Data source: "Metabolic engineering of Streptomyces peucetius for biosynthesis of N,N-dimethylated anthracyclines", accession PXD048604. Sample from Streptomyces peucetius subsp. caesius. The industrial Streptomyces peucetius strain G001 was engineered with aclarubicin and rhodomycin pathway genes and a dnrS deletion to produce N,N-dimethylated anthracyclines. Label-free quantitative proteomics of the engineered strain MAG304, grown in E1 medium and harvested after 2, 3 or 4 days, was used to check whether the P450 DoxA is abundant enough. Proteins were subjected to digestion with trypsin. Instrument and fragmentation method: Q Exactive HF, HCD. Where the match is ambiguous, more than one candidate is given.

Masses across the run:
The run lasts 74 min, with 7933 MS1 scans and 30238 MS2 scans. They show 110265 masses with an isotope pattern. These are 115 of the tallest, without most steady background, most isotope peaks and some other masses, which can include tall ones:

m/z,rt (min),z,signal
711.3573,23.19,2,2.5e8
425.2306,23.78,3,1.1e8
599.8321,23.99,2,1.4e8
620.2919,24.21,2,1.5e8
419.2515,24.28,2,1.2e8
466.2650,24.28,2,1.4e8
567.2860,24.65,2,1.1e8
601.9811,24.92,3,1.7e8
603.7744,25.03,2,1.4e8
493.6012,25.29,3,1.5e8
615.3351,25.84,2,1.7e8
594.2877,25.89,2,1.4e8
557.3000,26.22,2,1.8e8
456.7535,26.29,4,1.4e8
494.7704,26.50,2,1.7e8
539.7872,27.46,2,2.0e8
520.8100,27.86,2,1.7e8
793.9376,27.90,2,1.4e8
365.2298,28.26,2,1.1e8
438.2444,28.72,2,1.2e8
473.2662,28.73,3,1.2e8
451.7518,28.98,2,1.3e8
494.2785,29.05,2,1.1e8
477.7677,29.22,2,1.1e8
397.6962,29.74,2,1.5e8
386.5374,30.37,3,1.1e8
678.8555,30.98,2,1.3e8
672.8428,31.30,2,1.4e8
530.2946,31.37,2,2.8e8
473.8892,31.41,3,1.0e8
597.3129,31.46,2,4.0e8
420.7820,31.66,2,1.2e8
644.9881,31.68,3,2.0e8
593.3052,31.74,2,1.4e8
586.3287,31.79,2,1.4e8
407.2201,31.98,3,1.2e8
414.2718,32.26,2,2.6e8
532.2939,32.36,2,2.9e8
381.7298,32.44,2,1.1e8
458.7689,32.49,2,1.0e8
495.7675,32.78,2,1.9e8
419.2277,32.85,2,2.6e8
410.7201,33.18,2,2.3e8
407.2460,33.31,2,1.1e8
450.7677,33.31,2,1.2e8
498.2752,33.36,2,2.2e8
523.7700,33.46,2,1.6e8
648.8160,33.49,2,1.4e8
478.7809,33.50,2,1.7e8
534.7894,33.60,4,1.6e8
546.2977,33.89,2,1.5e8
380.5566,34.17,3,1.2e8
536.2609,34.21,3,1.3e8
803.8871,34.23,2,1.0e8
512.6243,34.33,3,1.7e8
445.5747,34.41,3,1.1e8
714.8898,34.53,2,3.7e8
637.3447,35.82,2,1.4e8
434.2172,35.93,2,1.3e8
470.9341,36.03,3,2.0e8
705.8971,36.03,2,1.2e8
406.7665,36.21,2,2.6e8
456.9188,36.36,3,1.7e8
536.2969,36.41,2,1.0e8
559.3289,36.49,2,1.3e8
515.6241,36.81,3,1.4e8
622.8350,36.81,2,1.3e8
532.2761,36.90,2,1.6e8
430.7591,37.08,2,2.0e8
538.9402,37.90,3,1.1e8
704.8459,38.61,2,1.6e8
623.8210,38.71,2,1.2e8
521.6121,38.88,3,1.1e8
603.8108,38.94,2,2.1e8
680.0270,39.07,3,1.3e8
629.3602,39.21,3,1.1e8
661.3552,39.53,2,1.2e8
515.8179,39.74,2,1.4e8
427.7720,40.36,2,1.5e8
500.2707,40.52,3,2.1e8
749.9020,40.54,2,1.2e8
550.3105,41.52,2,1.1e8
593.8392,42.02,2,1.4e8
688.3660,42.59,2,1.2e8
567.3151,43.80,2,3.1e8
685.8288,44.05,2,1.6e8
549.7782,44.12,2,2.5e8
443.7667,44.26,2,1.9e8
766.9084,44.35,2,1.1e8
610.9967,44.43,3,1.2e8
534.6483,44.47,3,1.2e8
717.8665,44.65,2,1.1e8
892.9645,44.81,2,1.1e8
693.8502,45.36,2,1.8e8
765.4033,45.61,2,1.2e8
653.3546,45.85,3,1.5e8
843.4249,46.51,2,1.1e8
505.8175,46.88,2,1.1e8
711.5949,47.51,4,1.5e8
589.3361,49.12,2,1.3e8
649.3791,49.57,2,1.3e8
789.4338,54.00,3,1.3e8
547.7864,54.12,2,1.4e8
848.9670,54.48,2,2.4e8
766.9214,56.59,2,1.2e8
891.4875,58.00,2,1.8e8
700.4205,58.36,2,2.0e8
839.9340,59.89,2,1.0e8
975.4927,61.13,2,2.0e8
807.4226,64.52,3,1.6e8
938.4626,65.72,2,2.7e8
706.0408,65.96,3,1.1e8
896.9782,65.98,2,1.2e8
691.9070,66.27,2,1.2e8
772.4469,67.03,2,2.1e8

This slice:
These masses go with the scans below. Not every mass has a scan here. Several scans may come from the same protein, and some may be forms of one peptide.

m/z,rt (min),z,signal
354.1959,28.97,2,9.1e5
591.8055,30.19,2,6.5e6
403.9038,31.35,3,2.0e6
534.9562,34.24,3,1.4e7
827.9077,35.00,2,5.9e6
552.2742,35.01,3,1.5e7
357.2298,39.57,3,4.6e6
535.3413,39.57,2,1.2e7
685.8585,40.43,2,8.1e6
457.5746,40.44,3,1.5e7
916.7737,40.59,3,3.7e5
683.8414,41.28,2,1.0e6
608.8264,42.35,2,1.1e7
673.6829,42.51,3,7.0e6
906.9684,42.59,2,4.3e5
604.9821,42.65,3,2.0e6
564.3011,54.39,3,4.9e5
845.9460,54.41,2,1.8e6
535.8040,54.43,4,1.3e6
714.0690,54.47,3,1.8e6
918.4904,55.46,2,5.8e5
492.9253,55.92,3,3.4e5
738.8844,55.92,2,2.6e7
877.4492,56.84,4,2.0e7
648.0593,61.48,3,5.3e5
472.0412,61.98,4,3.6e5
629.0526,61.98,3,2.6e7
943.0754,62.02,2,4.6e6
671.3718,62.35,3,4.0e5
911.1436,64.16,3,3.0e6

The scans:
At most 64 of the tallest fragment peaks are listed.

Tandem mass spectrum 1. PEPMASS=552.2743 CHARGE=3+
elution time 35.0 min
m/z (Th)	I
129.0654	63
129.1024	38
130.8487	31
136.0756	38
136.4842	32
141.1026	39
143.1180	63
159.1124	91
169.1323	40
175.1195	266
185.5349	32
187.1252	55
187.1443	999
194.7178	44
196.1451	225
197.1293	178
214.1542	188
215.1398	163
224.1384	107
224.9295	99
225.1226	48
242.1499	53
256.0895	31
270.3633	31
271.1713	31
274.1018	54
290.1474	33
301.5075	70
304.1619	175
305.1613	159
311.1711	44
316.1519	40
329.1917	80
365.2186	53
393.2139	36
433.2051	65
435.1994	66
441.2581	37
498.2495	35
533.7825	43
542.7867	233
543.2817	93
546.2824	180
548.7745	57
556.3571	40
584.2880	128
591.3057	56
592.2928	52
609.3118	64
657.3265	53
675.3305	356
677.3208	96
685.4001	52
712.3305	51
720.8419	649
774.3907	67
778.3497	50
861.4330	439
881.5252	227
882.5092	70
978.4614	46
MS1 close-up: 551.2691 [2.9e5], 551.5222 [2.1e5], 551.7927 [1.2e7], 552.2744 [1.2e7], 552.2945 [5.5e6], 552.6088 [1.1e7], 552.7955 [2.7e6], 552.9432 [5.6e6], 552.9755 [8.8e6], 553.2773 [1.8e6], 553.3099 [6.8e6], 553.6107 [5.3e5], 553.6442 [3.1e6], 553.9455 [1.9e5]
Peptide call: TLSGEATSLADYRDR - 0.99
Peak labels:
- imm Y, 136.0756
- y1, 175.1195
- a2, 187.1443
- b2-H2O, 197.1293
- b2, 215.1398
- internal SGE, 274.1018
- y2, 290.1474
- y4++, 305.1613
- internal DYR, 435.1994
- y8++, 498.2495
- y9++, 548.7745
- y10++, 584.2880
- y4-H2O, 591.3057
- y4, 609.3118
- y12++, 677.3208
- y13-NH3++, 712.3305
- y13++, 720.8419
- y6-NH3, 778.3497
- y8-NH3, 978.4614
Probable co-eluting peptide: VGGATYQVPVEVKPGR (3+), giving y3 329.1917, y5 556.3571, y6 685.4001, y8 881.5252

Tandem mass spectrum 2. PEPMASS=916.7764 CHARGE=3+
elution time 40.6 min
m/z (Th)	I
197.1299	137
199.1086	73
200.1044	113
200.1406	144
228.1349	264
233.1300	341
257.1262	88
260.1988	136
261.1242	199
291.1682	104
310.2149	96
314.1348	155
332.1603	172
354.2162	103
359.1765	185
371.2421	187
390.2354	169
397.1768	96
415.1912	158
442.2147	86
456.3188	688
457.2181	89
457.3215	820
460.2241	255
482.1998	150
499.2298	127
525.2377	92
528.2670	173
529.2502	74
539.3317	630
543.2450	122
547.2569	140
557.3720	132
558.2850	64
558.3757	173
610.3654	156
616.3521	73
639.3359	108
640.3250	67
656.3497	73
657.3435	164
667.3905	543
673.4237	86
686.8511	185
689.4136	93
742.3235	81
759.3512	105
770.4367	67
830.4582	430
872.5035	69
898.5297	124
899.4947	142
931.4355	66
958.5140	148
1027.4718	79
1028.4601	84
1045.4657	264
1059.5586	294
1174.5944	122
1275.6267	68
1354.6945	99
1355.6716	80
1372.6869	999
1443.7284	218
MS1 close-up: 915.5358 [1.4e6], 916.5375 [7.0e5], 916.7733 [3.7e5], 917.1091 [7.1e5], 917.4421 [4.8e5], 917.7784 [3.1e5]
Peptide call: unidentified

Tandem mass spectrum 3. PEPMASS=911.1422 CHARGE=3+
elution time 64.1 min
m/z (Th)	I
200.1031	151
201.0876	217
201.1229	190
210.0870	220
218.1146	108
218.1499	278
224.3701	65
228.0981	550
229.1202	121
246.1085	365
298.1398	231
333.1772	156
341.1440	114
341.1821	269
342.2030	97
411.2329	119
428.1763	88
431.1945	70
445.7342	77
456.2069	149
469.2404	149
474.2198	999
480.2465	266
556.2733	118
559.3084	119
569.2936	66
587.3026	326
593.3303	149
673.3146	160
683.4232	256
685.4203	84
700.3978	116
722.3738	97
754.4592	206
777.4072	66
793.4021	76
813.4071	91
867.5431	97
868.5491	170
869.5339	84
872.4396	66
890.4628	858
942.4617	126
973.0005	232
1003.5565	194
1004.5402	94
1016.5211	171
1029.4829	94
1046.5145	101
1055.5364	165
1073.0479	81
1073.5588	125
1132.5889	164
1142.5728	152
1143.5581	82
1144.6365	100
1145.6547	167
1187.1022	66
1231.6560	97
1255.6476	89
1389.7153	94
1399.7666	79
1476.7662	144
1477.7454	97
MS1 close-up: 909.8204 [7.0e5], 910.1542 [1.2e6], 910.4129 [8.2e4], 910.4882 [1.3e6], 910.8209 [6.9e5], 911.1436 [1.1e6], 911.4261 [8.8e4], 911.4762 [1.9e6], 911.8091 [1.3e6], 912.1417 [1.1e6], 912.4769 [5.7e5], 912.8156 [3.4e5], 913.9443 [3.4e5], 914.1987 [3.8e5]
Peptide call: (+57.02)-STIDILSPAGDKSGTVELPAEIFDAK - 0.75
Protein: Large ribosomal subunit protein uL4 (rplD, A0ABY6IA68), if the peptide is right
Peak labels:
- internal AE, 201.0876
- y2-NH3, 201.1229
- a2, 218.1146
- y2, 218.1499
- b2-H2O, 228.0981
- internal ID, 229.1202
- b2, 246.1085
- internal PAE, 298.1398
- y3, 333.1772
- internal PAGD, 341.1440
- b3-H2O, 341.1821
- internal IDI, 342.2030
- y8++, 445.7342
- b4-H2O, 456.2069
- internal PAGDK, 469.2404
- b4, 474.2198
- y4, 480.2465
- internal PAGDKS, 556.2733
- a5, 559.3084
- b5-H2O, 569.2936
- b5, 587.3026
- y5, 593.3303
- internal PAEIFD, 673.3146
- b6, 700.3978
- y6, 722.3738
- y7, 793.4021
- y8-H2O, 872.4396
- y8, 890.4628
- y19++, 973.0005
- y9, 1003.5565
- y20++, 1016.5211
- y21++, 1073.0479
- y21++ isotope, 1073.5588
- y10, 1132.5889
- y23++, 1187.1022
- y11, 1231.6560
- b12, 1255.6476
- y13, 1389.7153
- y14, 1476.7662

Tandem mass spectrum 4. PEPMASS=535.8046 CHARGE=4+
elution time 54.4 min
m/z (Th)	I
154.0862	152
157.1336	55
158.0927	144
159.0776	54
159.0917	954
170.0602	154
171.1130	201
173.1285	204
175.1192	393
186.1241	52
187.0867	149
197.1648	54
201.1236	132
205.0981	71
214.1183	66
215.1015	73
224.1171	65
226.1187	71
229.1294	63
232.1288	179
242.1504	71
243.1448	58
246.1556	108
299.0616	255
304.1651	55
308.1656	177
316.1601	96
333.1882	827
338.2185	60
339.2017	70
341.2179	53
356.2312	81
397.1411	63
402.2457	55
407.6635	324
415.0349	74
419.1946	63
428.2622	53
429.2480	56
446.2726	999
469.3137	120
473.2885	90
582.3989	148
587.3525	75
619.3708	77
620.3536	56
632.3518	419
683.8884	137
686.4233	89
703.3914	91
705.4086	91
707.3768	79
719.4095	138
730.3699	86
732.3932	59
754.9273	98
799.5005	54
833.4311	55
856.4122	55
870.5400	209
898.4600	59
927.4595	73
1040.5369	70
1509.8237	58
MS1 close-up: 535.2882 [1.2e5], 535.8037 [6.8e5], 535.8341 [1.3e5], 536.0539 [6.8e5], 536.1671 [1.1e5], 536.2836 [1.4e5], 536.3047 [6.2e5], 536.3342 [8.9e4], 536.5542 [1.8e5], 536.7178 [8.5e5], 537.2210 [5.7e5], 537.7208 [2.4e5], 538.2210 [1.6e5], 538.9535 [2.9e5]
Peptide call: KNLLLVVDRADEAAWLSAR - 0.99
Protein: Large ribosomal subunit protein uL4 (rplD, A0ABY6IA68)
Peak labels:
- y1-NH3, 158.0927
- internal SA, 159.0776
- imm W, 159.0917
- internal LS-CO, 173.1285
- y1, 175.1192
- internal LS, 201.1236
- internal VD, 215.1015
- b2-NH3, 226.1187
- y2-NH3, 229.1294
- b2, 243.1448
- y2, 246.1556
- y5-NH3++, 308.1656
- y3-NH3, 316.1601
- y3, 333.1882
- b3-H2O, 338.2185
- b3-NH3, 339.2017
- internal NLL, 341.2179
- b3, 356.2312
- y4-H2O, 428.2622
- y4-NH3, 429.2480
- y4, 446.2726
- b4, 469.3137
- b5, 582.3989
- b11++, 619.3708
- y5, 632.3518
- b12++, 683.8884
- y6, 703.3914
- b13++, 719.4095
- y13++, 730.3699
- b14++, 754.9273

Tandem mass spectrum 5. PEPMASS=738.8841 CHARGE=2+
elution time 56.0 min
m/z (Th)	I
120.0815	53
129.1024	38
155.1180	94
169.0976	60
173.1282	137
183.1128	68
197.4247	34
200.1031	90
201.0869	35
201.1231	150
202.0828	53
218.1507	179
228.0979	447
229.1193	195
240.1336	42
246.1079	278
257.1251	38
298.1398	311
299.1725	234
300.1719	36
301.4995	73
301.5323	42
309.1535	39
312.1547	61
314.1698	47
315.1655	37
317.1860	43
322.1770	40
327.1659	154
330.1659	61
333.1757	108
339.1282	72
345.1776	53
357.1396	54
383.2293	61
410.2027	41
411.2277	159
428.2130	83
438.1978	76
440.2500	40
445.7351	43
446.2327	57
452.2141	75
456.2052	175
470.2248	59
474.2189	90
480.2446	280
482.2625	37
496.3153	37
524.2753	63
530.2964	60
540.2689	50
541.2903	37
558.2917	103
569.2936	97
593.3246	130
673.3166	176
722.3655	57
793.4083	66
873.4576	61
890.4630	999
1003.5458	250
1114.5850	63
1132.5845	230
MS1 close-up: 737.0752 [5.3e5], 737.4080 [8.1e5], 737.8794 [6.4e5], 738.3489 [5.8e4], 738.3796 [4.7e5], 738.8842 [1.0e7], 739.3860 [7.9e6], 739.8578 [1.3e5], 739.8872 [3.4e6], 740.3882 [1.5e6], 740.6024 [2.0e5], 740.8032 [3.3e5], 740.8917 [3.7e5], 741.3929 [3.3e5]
Peptide call: SGTVELPAEIFDAK - 0.99
Protein: Large ribosomal subunit protein uL4 (rplD, A0ABY6IA68)
Peak labels:
- imm F, 120.0815
- y1-H2O, 129.1024
- internal PA, 169.0976
- internal AE, 201.0869
- y2-NH3, 201.1231
- y2, 218.1507
- b3-H2O, 228.0979
- internal VE, 229.1193
- b3, 246.1079
- internal PAE, 298.1398
- internal TVE-H2O, 312.1547
- internal AEI, 314.1698
- y3-H2O, 315.1655
- b4-H2O, 327.1659
- internal TVE, 330.1659
- y3, 333.1757
- b4, 345.1776
- y8++, 445.7351
- b5-H2O, 456.2052
- b5, 474.2189
- y4, 480.2446
- y10-NH3++, 558.2917
- b6-H2O, 569.2936
- y5, 593.3246
- internal PAEIFD, 673.3166
- y6, 722.3655
- y7, 793.4083
- y8, 890.4630
- y9, 1003.5458
- y10-H2O, 1114.5850
- y10, 1132.5845

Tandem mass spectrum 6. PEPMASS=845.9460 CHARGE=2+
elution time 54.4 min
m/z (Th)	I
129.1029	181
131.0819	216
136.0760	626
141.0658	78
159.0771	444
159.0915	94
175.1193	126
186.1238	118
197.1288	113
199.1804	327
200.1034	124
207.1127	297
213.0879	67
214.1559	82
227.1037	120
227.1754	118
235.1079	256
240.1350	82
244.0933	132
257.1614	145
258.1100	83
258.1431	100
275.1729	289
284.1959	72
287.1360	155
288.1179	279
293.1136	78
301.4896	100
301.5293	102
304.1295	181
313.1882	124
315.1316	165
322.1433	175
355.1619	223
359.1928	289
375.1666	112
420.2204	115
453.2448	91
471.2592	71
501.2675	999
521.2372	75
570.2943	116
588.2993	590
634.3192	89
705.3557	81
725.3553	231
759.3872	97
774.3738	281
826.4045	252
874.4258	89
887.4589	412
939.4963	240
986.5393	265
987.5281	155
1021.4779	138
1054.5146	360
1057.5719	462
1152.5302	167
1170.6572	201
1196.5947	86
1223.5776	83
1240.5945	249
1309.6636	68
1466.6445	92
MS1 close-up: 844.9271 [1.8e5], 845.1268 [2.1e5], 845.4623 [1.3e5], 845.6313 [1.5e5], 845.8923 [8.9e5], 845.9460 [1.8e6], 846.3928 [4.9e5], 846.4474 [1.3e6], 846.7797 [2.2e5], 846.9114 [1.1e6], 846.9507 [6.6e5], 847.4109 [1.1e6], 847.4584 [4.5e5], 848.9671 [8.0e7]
Peptide call: YASAQLAVLWSPEQK - 0.99
Peak labels:
- y1-H2O, 129.1029
- internal AS-CO, 131.0819
- imm Y, 136.0760
- internal AS-H2O, 141.0658
- internal AS, 159.0771
- imm W, 159.0915
- internal AQ, 200.1034
- a2, 207.1127
- internal PE, 227.1037
- b2, 235.1079
- y2-H2O, 257.1614
- internal EQ, 258.1100
- y2-NH3, 258.1431
- y2, 275.1729
- internal LAV, 284.1959
- internal SAQ, 287.1360
- b3-H2O, 304.1295
- internal AQL, 313.1882
- b3, 322.1433
- internal PEQ, 355.1619
- b4-H2O, 375.1666
- y4, 501.2675
- b5, 521.2372
- y5-H2O, 570.2943
- y5, 588.2993
- b6, 634.3192
- b7, 705.3557
- y6, 774.3738
- y7, 887.4589
- y8, 986.5393
- y9, 1057.5719
- y10, 1170.6572
Probable co-eluting peptide: LIDQAMFDLDATPDK (2+), giving b2 227.1754, y3 359.1928, y7 759.3872, y10 1152.5302, y13 1466.6445

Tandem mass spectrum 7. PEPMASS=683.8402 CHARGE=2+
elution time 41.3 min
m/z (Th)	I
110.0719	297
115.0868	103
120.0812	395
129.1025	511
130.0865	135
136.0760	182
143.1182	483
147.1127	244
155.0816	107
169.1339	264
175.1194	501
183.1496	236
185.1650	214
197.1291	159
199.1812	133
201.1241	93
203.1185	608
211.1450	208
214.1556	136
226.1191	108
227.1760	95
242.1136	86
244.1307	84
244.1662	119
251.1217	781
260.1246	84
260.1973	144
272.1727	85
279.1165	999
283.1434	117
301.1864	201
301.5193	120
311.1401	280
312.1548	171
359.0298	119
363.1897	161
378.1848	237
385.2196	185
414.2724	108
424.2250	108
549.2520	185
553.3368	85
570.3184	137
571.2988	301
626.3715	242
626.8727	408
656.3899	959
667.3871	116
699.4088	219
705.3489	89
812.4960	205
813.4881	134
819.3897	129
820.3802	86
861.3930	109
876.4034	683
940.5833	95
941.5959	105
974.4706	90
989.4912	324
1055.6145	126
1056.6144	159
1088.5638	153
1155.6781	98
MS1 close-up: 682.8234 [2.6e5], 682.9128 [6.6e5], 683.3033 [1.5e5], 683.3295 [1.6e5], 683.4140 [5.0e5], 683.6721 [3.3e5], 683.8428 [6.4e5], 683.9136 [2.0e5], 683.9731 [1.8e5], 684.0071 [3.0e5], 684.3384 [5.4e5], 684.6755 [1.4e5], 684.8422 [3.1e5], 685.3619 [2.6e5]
Peptide call: FMVIGGGGVGESEK - 0.99
Peak labels:
- imm F, 120.0812
- y1-H2O, 129.1025
- y1-NH3, 130.0865
- y1, 147.1127
- a2, 251.1217
- b2, 279.1165
- y3, 363.1897
- b3, 378.1848
- y5, 549.2520
- y7, 705.3489
- y9, 819.3897
- y10, 876.4034
- y11, 989.4912
- y12, 1088.5638
Probable co-eluting peptide: IPVDKIGEVIGPK (2+), giving b2 211.1450, y2 244.1662, y3 301.1864, y4 414.2724, b5 553.3368, y7 699.4088, y9 940.5833, y10 1055.6145

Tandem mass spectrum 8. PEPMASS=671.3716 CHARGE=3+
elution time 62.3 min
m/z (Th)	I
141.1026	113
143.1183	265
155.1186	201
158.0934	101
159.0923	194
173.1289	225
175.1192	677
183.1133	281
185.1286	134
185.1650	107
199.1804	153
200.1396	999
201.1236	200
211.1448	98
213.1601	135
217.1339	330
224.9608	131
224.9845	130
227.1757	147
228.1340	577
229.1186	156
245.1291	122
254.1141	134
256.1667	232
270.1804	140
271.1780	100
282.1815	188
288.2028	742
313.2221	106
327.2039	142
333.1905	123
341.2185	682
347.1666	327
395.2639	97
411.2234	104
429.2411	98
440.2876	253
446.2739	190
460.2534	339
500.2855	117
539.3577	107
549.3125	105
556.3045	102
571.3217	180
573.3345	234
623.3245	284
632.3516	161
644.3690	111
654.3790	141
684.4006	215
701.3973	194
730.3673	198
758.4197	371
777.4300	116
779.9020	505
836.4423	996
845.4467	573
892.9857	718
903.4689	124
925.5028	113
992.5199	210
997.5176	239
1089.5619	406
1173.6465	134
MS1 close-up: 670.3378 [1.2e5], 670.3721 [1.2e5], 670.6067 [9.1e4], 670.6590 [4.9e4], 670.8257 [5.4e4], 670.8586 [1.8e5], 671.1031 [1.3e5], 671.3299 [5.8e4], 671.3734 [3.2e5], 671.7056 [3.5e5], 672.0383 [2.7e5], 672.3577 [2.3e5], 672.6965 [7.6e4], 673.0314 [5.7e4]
Compared with scan 4, the neutral mass is about 128.10 Da lighter. Recurring here: scan 4's y1, y3, y4, y5 and y13++. Shifted by that mass: scan 4's b3 to 228.1340 (b2 here), b4 to 341.2185 (b3 here).
Peptide call: NLLLVVDRADEAAWLSAR - 0.99
Protein: Large ribosomal subunit protein uL4 (rplD, A0ABY6IA68)
Peak labels:
- y1-NH3, 158.0934
- imm W, 159.0923
- internal LS-CO, 173.1289
- y1, 175.1192
- internal LS-H2O, 183.1133
- internal LV-CO, 185.1650
- internal LL-CO, 199.1804
- a2, 200.1396
- internal LS, 201.1236
- internal LV, 213.1601
- internal LL, 227.1757
- b2, 228.1340
- a3, 313.2221
- y3, 333.1905
- b3, 341.2185
- y4-NH3, 429.2411
- y4, 446.2739
- y11++, 623.3245
- y5, 632.3516
- y13++, 730.3673
- y14++, 779.9020
- y15++, 836.4423
- y16++, 892.9857
- y8, 903.4689

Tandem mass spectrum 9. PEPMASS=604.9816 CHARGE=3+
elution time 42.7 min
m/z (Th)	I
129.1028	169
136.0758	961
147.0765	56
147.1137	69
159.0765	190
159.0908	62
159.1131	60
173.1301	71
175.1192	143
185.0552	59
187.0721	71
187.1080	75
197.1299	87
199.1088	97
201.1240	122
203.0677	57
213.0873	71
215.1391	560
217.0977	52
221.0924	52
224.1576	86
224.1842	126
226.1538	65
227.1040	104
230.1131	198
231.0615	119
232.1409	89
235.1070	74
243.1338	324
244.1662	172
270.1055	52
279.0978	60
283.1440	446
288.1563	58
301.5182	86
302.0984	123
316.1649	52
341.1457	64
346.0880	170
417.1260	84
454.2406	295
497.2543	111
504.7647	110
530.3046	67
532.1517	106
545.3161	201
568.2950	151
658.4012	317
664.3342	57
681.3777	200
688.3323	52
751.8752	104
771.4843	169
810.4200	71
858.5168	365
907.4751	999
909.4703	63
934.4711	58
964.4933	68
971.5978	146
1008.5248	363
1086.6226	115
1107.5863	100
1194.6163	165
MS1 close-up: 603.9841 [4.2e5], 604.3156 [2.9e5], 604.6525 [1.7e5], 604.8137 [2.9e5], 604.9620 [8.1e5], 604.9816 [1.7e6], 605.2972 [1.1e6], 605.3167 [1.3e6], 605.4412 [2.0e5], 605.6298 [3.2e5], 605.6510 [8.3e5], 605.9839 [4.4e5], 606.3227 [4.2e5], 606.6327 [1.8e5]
Peptide call: LETGAFSVTPELAQHGR - 0.99
Peak labels:
- y1, 175.1192
- a2, 215.1391
- internal TGA, 230.1131
- y2, 232.1409
- b2, 243.1338
- internal SVT, 288.1563
- y8++, 454.2406
- y4, 497.2543
- y9++, 504.7647
- y5, 568.2950
- y6, 681.3777
- b7-H2O, 688.3323
- y7, 810.4200
- y8, 907.4751
- y9, 1008.5248
- y10, 1107.5863
- y11, 1194.6163

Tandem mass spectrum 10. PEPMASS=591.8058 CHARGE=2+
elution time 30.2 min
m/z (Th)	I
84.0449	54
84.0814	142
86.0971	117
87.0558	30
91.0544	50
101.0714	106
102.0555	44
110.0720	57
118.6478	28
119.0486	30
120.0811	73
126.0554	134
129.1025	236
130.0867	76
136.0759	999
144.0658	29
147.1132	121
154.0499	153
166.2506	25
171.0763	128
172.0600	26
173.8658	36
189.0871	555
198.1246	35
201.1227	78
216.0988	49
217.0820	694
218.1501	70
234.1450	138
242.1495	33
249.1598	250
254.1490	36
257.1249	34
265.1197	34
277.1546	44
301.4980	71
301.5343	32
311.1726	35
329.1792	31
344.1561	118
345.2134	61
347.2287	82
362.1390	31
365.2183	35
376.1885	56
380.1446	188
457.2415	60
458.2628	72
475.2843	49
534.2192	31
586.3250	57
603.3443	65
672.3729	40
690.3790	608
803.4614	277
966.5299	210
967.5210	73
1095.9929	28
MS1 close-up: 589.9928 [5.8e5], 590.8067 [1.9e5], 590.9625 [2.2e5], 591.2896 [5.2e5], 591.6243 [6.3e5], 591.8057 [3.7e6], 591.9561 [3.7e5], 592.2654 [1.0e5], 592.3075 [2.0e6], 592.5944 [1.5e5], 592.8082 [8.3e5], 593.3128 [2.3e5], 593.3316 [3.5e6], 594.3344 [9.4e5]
Peptide call: SEYLSQQLSK - 0.99
Peak labels:
- imm E-H2O, 84.0449
- imm K-NH3, 84.0814
- imm L/I, 86.0971
- imm Q, 101.0714
- imm E, 102.0555
- y1-H2O, 129.1025
- y1-NH3, 130.0867
- imm Y, 136.0759
- y1, 147.1132
- a2, 189.0871
- internal LS, 201.1227
- internal SQ, 216.0988
- b2, 217.0820
- y2, 234.1450
- internal QL, 242.1495
- internal YL-CO, 249.1598
- internal QQ, 257.1249
- internal YL, 277.1546
- internal LSQ-H2O, 311.1726
- internal LSQ, 329.1792
- internal SQQ, 344.1561
- y3, 347.2287
- b3-H2O, 362.1390
- b3, 380.1446
- internal LSQQ, 457.2415
- y4-NH3, 458.2628
- y4, 475.2843
- y5-NH3, 586.3250
- y5, 603.3443
- y6-H2O, 672.3729
- y6, 690.3790
- y7, 803.4614
- y8, 966.5299

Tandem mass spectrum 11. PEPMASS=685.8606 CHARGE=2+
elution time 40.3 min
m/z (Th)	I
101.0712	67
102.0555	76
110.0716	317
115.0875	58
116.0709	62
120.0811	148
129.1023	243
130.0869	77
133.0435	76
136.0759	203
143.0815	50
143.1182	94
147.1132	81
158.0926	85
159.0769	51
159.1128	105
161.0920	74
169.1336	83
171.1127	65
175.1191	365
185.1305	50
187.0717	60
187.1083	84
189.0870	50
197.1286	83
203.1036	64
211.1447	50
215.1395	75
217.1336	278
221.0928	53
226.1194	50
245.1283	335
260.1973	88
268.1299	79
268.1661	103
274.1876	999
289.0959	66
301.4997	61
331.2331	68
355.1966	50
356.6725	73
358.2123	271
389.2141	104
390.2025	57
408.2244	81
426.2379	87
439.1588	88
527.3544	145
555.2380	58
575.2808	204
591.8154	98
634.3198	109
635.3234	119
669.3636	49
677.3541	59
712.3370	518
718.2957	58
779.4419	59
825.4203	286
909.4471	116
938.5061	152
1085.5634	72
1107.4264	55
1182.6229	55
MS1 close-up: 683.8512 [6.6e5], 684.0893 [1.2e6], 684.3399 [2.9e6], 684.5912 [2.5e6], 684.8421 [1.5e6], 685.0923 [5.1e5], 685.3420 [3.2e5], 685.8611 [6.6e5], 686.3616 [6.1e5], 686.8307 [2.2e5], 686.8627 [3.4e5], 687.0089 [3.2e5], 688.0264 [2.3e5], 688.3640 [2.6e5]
Peptide call: TSPFLLHADDVR - 0.99
Peak labels:
- imm H, 110.0716
- imm F, 120.0811
- y1-NH3, 158.0926
- internal AD-CO, 159.0769
- a2, 161.0920
- y1, 175.1191
- internal AD, 187.0717
- b2, 189.0870
- internal PF-CO, 217.1336
- internal PF, 245.1283
- b3-H2O, 268.1299
- y2, 274.1876
- y6++, 356.6725
- internal PFL, 358.2123
- y3, 389.2141
- internal HADD, 439.1588
- y5, 575.2808
- y10++, 591.8154
- y6, 712.3370
- y7, 825.4203
- y8, 938.5061
- y9, 1085.5634
- y10, 1182.6229

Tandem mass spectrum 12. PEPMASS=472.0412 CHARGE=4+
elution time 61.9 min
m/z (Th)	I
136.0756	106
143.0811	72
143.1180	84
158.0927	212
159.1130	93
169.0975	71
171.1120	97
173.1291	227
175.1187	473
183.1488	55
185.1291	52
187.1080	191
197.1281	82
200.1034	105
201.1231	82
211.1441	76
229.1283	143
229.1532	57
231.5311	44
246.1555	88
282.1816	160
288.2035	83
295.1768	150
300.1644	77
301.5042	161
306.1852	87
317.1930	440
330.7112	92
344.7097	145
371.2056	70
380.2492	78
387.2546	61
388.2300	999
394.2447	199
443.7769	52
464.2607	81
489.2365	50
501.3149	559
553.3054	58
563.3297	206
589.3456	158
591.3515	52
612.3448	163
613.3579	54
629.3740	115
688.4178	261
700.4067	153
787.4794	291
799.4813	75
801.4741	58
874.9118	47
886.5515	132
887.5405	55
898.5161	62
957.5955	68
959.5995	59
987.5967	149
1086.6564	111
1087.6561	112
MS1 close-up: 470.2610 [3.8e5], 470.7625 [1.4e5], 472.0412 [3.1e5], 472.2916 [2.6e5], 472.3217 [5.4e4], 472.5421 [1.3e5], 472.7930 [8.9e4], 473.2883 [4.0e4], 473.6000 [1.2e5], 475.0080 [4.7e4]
Peptide call: VSIPLIHQVVVAQLAAAR - 0.99
Protein: Large ribosomal subunit protein uL4 (rplD, A0ABY6IA68)
Peak labels:
- internal AA, 143.0811
- internal VA-CO, 143.1180
- y1-NH3, 158.0927
- a2, 159.1130
- b2-H2O, 169.0975
- internal VA, 171.1120
- internal SI-CO, 173.1291
- y1, 175.1187
- internal IP-CO, 183.1488
- internal LA, 185.1291
- b2, 187.1080
- internal AQ, 200.1034
- internal SI, 201.1231
- internal IP, 211.1441
- y2-NH3, 229.1283
- y2, 246.1555
- b3-H2O, 282.1816
- y3-NH3, 300.1644
- y3, 317.1930
- y4-NH3, 371.2056
- y4, 388.2300
- internal HQVV, 464.2607
- y5, 501.3149
- internal PLIHQ, 589.3456
- y6-NH3, 612.3448
- y6, 629.3740
- y13++, 688.4178
- y7, 700.4067
- y8, 799.4813
- a9, 959.5995
- b9, 987.5967
- b10, 1086.6564
- b10 isotope, 1087.6561

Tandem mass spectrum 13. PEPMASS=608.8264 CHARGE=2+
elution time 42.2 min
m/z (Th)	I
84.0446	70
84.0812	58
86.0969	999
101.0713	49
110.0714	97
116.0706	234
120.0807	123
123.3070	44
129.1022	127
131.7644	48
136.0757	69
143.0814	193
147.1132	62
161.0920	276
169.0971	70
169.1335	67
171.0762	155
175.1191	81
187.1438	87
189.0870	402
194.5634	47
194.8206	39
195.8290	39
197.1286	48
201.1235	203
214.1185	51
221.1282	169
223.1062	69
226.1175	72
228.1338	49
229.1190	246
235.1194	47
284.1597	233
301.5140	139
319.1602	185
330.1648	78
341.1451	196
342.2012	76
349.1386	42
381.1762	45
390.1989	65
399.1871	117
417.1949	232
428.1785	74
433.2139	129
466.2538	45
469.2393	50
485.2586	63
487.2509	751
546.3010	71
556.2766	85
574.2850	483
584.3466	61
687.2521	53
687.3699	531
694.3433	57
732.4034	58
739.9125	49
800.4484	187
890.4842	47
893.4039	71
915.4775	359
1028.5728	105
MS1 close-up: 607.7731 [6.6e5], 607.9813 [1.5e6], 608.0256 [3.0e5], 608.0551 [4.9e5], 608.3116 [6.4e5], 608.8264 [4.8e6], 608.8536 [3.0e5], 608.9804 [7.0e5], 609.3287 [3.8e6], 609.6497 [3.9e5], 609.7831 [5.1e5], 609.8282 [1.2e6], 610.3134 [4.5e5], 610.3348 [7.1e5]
Peptide call: STIDILSPAGDK - 0.99
Protein: Large ribosomal subunit protein uL4 (rplD, A0ABY6IA68)
Peak labels:
- imm K-NH3, 84.0812
- imm L/I, 86.0969
- y1-H2O, 129.1022
- y1, 147.1132
- a2, 161.0920
- internal PA, 169.0971
- b2-H2O, 171.0762
- b2, 189.0870
- internal LS, 201.1235
- internal PAG, 226.1175
- internal ID, 229.1190
- b3-H2O, 284.1597
- y3, 319.1602
- internal TID, 330.1648
- internal PAGD, 341.1451
- internal IDI, 342.2012
- y4, 390.1989
- b4-H2O, 399.1871
- b4, 417.1949
- y5-H2O, 469.2393
- y5, 487.2509
- y6-H2O, 556.2766
- y6, 574.2850
- y7, 687.3699
- y8, 800.4484
- y9, 915.4775
- y10, 1028.5728

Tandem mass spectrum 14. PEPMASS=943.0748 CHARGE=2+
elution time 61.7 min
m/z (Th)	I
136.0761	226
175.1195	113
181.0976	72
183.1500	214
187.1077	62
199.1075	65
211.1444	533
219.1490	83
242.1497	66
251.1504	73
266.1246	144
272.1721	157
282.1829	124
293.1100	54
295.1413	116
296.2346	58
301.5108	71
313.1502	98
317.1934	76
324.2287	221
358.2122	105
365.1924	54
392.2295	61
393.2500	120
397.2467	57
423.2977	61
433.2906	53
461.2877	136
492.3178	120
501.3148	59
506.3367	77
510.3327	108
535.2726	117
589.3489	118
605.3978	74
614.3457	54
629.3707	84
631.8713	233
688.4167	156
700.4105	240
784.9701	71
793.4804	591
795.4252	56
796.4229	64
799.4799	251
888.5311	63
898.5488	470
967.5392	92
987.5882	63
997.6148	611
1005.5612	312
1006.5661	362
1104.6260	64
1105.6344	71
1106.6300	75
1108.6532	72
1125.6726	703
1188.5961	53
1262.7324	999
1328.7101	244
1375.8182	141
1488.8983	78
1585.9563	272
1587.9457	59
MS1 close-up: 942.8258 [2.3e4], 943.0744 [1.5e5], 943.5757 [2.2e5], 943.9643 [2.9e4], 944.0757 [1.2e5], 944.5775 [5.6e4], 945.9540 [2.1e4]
The same neutral mass as scan 12, at another charge and at about the same time. Shared peaks include scan 12's b2, y1, y3, y5, y6, y7, y8 and y13++.
Peptide call: VSIPLIHQVVVAQLAAAR - 0.99
Protein: Large ribosomal subunit protein uL4 (rplD, A0ABY6IA68)
Peak labels:
- y1, 175.1195
- internal IP-CO, 183.1500
- b2, 187.1077
- internal IP, 211.1444
- internal QL, 242.1497
- internal IH, 251.1504
- internal HQ, 266.1246
- b3-H2O, 282.1829
- y3, 317.1934
- internal IPL, 324.2287
- internal HQV, 365.1924
- b4, 397.2467
- internal PLIH, 461.2877
- b5-H2O, 492.3178
- y5, 501.3148
- b5, 510.3327
- internal PLIHQ, 589.3489
- b6-H2O, 605.3978
- y6, 629.3707
- y12++, 631.8713
- y13++, 688.4167
- y7, 700.4105
- y15++, 793.4804
- y8, 799.4799
- b8, 888.5311
- y9, 898.5488
- y10, 997.6148
- y11-NH3, 1108.6532
- y11, 1125.6726
- y12, 1262.7324
- y13, 1375.8182
- y14, 1488.8983
- y15, 1585.9563
Probable co-eluting peptide: STGGSKPATLETGYEIQVPLFITTGEK (3+), giving y5 535.2726, y7 795.4252, y9 1005.5612, y10 1104.6260

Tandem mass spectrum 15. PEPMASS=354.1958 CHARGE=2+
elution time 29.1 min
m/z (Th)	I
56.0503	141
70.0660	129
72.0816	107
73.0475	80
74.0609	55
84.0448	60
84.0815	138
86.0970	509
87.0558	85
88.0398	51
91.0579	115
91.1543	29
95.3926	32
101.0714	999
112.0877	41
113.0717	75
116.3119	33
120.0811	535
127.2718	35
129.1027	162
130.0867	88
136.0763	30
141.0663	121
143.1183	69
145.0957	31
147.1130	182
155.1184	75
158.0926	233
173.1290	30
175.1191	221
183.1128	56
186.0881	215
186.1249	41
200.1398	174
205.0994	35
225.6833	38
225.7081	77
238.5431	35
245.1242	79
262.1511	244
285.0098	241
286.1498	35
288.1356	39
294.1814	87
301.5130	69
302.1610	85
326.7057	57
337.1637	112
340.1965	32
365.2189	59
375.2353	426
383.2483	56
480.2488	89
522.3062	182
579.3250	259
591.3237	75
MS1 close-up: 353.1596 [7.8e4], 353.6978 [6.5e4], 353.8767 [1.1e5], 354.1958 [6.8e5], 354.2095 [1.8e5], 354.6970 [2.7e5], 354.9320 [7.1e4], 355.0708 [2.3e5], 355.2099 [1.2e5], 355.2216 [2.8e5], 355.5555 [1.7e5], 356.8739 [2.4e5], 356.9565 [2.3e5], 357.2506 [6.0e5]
Peptide call: no confident match

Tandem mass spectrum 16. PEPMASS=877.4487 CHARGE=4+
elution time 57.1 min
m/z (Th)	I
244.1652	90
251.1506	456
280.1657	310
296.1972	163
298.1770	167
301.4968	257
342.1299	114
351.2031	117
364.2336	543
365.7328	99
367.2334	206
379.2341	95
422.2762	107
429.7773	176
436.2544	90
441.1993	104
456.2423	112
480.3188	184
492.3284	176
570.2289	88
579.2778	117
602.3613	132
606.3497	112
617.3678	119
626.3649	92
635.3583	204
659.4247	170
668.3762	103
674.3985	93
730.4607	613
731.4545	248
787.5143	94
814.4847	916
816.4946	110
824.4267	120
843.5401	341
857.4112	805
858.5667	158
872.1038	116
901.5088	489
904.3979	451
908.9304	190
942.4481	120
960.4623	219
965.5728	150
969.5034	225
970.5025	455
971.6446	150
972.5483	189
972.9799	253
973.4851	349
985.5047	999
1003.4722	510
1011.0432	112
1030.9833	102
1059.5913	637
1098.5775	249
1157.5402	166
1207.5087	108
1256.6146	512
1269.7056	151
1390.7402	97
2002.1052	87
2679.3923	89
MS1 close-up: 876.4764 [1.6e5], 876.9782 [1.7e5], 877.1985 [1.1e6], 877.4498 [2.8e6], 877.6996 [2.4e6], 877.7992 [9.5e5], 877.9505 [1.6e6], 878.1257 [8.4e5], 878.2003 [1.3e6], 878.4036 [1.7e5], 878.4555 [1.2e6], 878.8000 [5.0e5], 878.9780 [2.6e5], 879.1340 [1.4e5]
Peptide call: unknown

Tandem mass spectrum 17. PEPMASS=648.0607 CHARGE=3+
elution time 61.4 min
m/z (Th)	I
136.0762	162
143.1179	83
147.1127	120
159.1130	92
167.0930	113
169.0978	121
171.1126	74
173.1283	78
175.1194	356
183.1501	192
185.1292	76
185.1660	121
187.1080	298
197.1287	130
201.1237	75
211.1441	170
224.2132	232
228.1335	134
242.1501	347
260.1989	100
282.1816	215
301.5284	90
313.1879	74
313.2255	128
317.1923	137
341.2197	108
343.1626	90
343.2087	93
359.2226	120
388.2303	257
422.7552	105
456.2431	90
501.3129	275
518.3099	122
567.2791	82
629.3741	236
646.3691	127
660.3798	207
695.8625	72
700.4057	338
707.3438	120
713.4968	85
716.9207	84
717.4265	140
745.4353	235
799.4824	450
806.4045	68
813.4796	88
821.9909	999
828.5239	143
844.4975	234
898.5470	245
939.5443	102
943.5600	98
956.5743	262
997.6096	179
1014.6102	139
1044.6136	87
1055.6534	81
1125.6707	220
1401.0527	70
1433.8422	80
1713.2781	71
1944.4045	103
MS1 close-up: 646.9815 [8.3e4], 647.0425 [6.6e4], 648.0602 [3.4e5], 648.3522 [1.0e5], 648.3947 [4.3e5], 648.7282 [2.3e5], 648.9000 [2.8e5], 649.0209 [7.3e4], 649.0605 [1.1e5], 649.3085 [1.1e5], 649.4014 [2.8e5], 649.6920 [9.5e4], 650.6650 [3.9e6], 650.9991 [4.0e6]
Compared with scan 12, the neutral mass is about 57.02 Da heavier. Shared peaks include that scan's b2, y1, y3, y4, y5, y6, y7 and y8. Moved by the same mass, divided by the ion's charge: scan 12's b9 to 1044.6136, y13++ to 716.9207.
Peptide call: VSIPLIH(+57.02)QVVVAQLAAAR - 0.75
Protein: Large ribosomal subunit protein uL4 (rplD, A0ABY6IA68), if the peptide is right
Peak labels:
- internal VA-CO, 143.1179
- a2, 159.1130
- b2-H2O, 169.0978
- internal VA, 171.1126
- internal SI-CO, 173.1283
- y1, 175.1194
- internal IP-CO, 183.1501
- internal LA, 185.1292
- b2, 187.1080
- internal SI, 201.1237
- internal IP, 211.1441
- internal QV, 228.1335
- internal QL, 242.1501
- b3-H2O, 282.1816
- internal AQL, 313.1879
- y3, 317.1923
- y4, 388.2303
- y5, 501.3129
- internal PLIH(+57.02), 518.3099
- y6, 629.3741
- internal PLIH(+57.02)Q, 646.3691
- y12++, 660.3798
- y7, 700.4057
- y13++, 716.9207
- y13++ isotope, 717.4265
- internal PLIH(+57.02)QV, 745.4353
- y8, 799.4824
- b15++, 813.4796
- y15++, 821.9909
- y9, 898.5470
- y10, 997.6096
- b9, 1044.6136
- y11, 1125.6707

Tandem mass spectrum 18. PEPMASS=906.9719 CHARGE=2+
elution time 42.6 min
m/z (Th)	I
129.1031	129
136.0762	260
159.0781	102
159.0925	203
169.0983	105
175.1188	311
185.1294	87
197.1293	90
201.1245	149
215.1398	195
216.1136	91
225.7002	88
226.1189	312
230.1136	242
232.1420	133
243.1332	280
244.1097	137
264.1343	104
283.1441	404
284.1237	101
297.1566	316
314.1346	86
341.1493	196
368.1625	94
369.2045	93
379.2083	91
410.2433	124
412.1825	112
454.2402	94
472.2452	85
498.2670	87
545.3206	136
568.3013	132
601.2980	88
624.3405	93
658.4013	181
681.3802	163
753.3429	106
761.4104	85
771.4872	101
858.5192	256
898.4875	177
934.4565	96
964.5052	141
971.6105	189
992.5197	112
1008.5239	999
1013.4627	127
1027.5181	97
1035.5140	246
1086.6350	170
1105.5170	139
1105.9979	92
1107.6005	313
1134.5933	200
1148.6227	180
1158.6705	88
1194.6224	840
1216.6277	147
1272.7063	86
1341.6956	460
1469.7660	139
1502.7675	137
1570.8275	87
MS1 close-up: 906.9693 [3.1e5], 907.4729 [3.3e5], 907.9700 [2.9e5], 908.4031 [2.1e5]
The same neutral mass as scan 9, at another charge and at about the same time. The peaks in common include scan 9's y1, y2, y5, y6, y8++, y9, y10 and y11.
Peptide call: LETGAFSVTPELAQHGR - 0.99
Peak labels:
- y1, 175.1188
- a2, 215.1398
- internal TGA, 230.1136
- y2, 232.1420
- b2, 243.1332
- y3, 369.2045
- y8++, 454.2402
- b5, 472.2452
- y5, 568.3013
- b6-H2O, 601.2980
- y6, 681.3802
- y9, 1008.5239
- y10, 1107.6005
- y11, 1194.6224
- y12, 1341.6956
- y14, 1469.7660
- y15, 1570.8275

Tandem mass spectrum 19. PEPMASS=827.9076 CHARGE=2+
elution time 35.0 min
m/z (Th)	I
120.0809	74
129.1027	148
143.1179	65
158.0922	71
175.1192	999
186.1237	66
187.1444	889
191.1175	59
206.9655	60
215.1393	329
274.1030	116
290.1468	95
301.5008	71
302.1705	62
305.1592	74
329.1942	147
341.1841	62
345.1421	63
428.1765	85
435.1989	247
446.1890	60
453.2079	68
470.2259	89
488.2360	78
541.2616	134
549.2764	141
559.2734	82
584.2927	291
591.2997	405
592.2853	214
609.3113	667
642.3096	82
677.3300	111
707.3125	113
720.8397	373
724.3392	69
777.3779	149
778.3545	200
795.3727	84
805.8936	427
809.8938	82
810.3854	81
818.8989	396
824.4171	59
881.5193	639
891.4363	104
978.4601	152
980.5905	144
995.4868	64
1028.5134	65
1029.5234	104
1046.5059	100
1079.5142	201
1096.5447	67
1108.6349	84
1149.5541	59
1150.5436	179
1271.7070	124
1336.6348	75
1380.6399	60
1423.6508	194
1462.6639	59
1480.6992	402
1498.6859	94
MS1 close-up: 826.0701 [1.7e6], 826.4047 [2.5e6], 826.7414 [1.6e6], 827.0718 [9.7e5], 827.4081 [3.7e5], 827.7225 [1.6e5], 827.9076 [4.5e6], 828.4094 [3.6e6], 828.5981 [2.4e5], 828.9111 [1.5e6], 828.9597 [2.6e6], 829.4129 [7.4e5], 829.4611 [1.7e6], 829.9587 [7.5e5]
Same neutral mass as scan 1, in a different charge state and at about the same time. Shared peaks include that scan's b2, y1, y2, y4, y10++, y12++ and y13++.
Peptide call: TLSGEATSLADYRDR - 0.98
Peak labels:
- y1-NH3, 158.0922
- y1, 175.1192
- a2, 187.1444
- b2, 215.1393
- internal SGE, 274.1030
- y2, 290.1468
- b3, 302.1705
- b4-H2O, 341.1841
- internal SGEA, 345.1421
- internal DYR, 435.1989
- b5-H2O, 470.2259
- b5, 488.2360
- b6-H2O, 541.2616
- b6, 559.2734
- y10++, 584.2927
- y4-H2O, 591.2997
- y4-NH3, 592.2853
- y4, 609.3113
- b7-H2O, 642.3096
- y12++, 677.3300
- y5-NH3, 707.3125
- y13++, 720.8397
- y5, 724.3392
- y14++, 777.3779
- y6-NH3, 778.3545
- y6, 795.3727
- prec-H2O++, 818.8989
- y7-NH3, 891.4363
- y8-NH3, 978.4601
- y8, 995.4868
- b11, 1046.5059
- y9-NH3, 1079.5142
- y9, 1096.5447
- y10-NH3, 1150.5436
- y13-NH3, 1423.6508
- b14, 1480.6992

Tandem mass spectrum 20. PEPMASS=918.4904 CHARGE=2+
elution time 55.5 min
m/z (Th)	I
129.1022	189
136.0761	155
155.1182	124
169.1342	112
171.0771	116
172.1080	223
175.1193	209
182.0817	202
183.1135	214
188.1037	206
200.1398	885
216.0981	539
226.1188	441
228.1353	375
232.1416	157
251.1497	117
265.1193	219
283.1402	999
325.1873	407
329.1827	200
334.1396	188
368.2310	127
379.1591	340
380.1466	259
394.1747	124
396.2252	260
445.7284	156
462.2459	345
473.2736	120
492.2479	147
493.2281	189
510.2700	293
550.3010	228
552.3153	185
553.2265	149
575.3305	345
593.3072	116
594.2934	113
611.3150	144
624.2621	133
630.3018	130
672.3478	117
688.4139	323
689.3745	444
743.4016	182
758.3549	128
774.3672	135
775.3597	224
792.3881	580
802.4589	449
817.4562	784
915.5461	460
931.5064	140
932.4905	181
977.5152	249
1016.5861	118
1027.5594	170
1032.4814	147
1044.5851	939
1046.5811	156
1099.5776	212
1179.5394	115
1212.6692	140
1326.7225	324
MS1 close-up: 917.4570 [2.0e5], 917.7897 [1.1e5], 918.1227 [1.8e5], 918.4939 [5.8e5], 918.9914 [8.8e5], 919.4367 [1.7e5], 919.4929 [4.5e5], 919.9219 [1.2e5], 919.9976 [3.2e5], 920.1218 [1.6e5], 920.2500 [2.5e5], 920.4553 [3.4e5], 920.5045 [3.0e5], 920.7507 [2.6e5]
Peptide call: NLPQVHILEPGQLNTY - 0.99
Protein: Large ribosomal subunit protein uL4 (rplD, A0ABY6IA68)
Peak labels:
- imm Y, 136.0761
- y1, 182.0817
- internal NT-CO, 188.1037
- a2, 200.1398
- internal NT, 216.0981
- internal PQ, 226.1188
- b2, 228.1353
- internal HI, 251.1497
- y2-H2O, 265.1193
- internal PGQ, 283.1402
- b3, 325.1873
- internal LNT, 329.1827
- y3-H2O, 379.1591
- y3-NH3, 380.1466
- internal PGQL, 396.2252
- internal PQVH, 462.2459
- y4-H2O, 492.2479
- y4-NH3, 493.2281
- internal PGQLN, 510.2700
- b5, 552.3153
- internal PQVHI, 575.3305
- internal PGQLNT, 611.3150
- b6-NH3, 672.3478
- internal PQVHIL, 688.4139
- b6, 689.3745
- y7-NH3, 775.3597
- y7, 792.3881
- b7, 802.4589
- b8, 915.5461
- a9, 1016.5861
- b9-NH3, 1027.5594
- b9, 1044.5851
- b12, 1326.7225

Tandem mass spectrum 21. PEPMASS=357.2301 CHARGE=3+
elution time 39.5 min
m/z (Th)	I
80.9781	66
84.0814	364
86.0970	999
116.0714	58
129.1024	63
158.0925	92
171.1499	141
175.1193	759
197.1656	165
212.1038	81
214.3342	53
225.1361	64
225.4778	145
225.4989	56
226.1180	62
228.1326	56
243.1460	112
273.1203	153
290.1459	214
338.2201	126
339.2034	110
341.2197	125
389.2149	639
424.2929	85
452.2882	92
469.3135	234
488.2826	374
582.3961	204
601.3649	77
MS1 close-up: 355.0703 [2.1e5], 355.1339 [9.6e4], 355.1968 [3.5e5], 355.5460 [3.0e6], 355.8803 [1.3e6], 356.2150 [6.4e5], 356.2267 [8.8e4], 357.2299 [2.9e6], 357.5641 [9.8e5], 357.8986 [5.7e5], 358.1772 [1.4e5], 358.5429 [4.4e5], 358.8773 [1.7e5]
Compared with scan 4, the neutral mass is about 1070.52 Da lighter. Recurring here: that scan's b2, b4, b5 and y1.
Peptide call: KNLLLVVDR - 0.99
Protein: Large ribosomal subunit protein uL4 (rplD, A0ABY6IA68)
Peak labels:
- imm K-NH3, 84.0814
- imm L/I, 86.0970
- y1-NH3, 158.0925
- y1, 175.1193
- b2-H2O, 225.1361
- b2-NH3, 226.1180
- internal NL, 228.1326
- b2, 243.1460
- y2-NH3, 273.1203
- y2, 290.1459
- b3-H2O, 338.2201
- b3-NH3, 339.2034
- internal NLL, 341.2197
- y3, 389.2149
- b4-NH3, 452.2882
- b4, 469.3135
- y4, 488.2826
- b5, 582.3961
- y5, 601.3649

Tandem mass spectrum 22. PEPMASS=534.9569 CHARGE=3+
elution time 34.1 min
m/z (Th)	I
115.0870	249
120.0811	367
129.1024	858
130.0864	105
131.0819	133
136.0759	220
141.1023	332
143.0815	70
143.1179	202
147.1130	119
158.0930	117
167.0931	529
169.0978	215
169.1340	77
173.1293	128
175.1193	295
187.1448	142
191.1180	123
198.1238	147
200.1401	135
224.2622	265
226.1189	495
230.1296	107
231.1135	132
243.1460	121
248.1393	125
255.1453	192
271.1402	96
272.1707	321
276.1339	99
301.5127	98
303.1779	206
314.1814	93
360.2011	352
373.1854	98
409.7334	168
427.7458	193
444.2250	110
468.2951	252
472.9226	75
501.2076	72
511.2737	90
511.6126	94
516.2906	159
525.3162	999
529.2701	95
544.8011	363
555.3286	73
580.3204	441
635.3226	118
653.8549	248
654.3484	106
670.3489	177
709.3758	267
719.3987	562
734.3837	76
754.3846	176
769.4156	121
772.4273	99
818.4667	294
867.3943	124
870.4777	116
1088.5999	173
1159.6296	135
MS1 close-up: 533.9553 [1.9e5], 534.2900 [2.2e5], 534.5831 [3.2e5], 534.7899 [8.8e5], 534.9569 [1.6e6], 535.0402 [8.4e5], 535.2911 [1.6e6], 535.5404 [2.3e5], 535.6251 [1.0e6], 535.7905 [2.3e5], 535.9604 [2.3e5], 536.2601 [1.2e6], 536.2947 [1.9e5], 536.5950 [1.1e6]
Peptide call: APQFAGGGVVH(+57.02)GPVPR - 0.75
Protein: Large ribosomal subunit protein uL4 (rplD, A0ABY6IA68), if the peptide is right
Peak labels:
- imm F, 120.0811
- a2, 141.1023
- y1-NH3, 158.0930
- b2, 169.0978
- y1, 175.1193
- internal PQ-CO, 198.1238
- internal PQ, 226.1189
- internal QF-CO, 248.1393
- y2-NH3, 255.1453
- internal GGGV, 271.1402
- y2, 272.1707
- internal QF, 276.1339
- y6++, 360.2011
- internal PQF, 373.1854
- y7++, 409.7334
- b4, 444.2250
- y4, 468.2951
- y15+++, 511.2737
- y15+++ isotope, 511.6126
- y10++, 516.2906
- y5, 525.3162
- y11++, 544.8011
- y12++, 580.3204
- y13++, 653.8549
- y14-NH3++, 709.3758
- y6, 719.3987
- y7, 818.4667
- y11, 1088.5999
- y12, 1159.6296

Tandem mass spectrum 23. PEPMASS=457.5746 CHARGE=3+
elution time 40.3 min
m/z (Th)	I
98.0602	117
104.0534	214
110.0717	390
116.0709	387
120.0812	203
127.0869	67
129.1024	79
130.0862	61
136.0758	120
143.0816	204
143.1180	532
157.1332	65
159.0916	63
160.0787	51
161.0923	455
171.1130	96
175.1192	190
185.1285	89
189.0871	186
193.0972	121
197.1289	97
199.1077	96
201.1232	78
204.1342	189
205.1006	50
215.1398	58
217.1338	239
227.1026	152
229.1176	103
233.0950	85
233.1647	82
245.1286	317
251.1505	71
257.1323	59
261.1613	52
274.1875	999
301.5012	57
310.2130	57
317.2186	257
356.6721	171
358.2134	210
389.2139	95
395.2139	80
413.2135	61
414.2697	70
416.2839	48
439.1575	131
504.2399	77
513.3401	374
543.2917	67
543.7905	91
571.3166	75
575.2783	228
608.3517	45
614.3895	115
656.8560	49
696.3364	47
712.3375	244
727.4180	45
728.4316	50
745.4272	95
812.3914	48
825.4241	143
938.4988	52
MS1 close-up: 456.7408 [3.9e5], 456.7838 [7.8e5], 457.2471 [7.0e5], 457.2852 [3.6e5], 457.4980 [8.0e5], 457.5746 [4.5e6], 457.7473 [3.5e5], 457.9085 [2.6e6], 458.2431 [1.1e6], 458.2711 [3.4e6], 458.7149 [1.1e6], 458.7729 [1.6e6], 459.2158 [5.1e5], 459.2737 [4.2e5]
Same neutral mass as scan 11, in a different charge state and at about the same time. Shared peaks include scan 11's y1, y2, y3, y5, y6, y6++, y7 and y8.
Peptide call: TSPFLLHADDVR - 0.99
Peak labels:
- imm H, 110.0717
- imm F, 120.0812
- a2, 161.0923
- y1, 175.1192
- b2, 189.0871
- y2, 274.1875
- y6++, 356.6721
- internal PFL, 358.2134
- y3, 389.2139
- y7++, 413.2135
- internal HADD, 439.1575
- y4, 504.2399
- y9++, 543.2917
- y9++ isotope, 543.7905
- y5, 575.2783
- internal PFLLH, 608.3517
- y6, 712.3375
- y7, 825.4241
- y8, 938.4988

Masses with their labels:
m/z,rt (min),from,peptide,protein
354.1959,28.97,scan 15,no label,-
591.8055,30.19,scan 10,SEYLSQQLSK,-
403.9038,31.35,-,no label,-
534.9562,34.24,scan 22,APQFAGGGVVH(+57.02)GPVPR (uncertain),"rplD, if the peptide is right"
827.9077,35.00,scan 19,TLSGEATSLADYRDR,-
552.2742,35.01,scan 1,TLSGEATSLADYRDR,-
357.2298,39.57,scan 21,KNLLLVVDR,rplD
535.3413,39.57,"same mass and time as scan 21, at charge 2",KNLLLVVDR,rplD
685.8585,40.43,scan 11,TSPFLLHADDVR,-
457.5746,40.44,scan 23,TSPFLLHADDVR,-
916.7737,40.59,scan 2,no label,-
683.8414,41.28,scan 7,FMVIGGGGVGESEK,-
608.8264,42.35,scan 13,STIDILSPAGDK,rplD
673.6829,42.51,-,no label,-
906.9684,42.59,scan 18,LETGAFSVTPELAQHGR,-
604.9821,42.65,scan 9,LETGAFSVTPELAQHGR,-
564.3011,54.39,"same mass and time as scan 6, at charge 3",YASAQLAVLWSPEQK,-
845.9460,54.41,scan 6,YASAQLAVLWSPEQK,-
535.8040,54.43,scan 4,KNLLLVVDRADEAAWLSAR,rplD
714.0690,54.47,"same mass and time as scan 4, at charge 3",KNLLLVVDRADEAAWLSAR,rplD
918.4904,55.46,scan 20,NLPQVHILEPGQLNTY,rplD
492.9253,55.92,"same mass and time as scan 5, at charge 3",SGTVELPAEIFDAK,rplD
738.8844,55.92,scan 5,SGTVELPAEIFDAK,rplD
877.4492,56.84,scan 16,no label,-
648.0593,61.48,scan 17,VSIPLIH(+57.02)QVVVAQLAAAR (uncertain),"rplD, if the peptide is right"
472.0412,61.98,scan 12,VSIPLIHQVVVAQLAAAR,rplD
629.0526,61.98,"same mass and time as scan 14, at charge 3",VSIPLIHQVVVAQLAAAR,rplD
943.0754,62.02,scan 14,VSIPLIHQVVVAQLAAAR,rplD
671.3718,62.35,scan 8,NLLLVVDRADEAAWLSAR,rplD
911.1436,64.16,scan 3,(+57.02)-STIDILSPAGDKSGTVELPAEIFDAK (uncertain),"rplD, if the peptide is right"

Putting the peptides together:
- Scans 4, 5, 8, 12, 13, 14, 20 and 21: 7 peptides of Large ribosomal subunit protein uL4 (rplD, A0ABY6IA68). These scans cover residues 2-45 and 150-184 of its 216 residues. Scans 3, 17 and 22 may belong here too.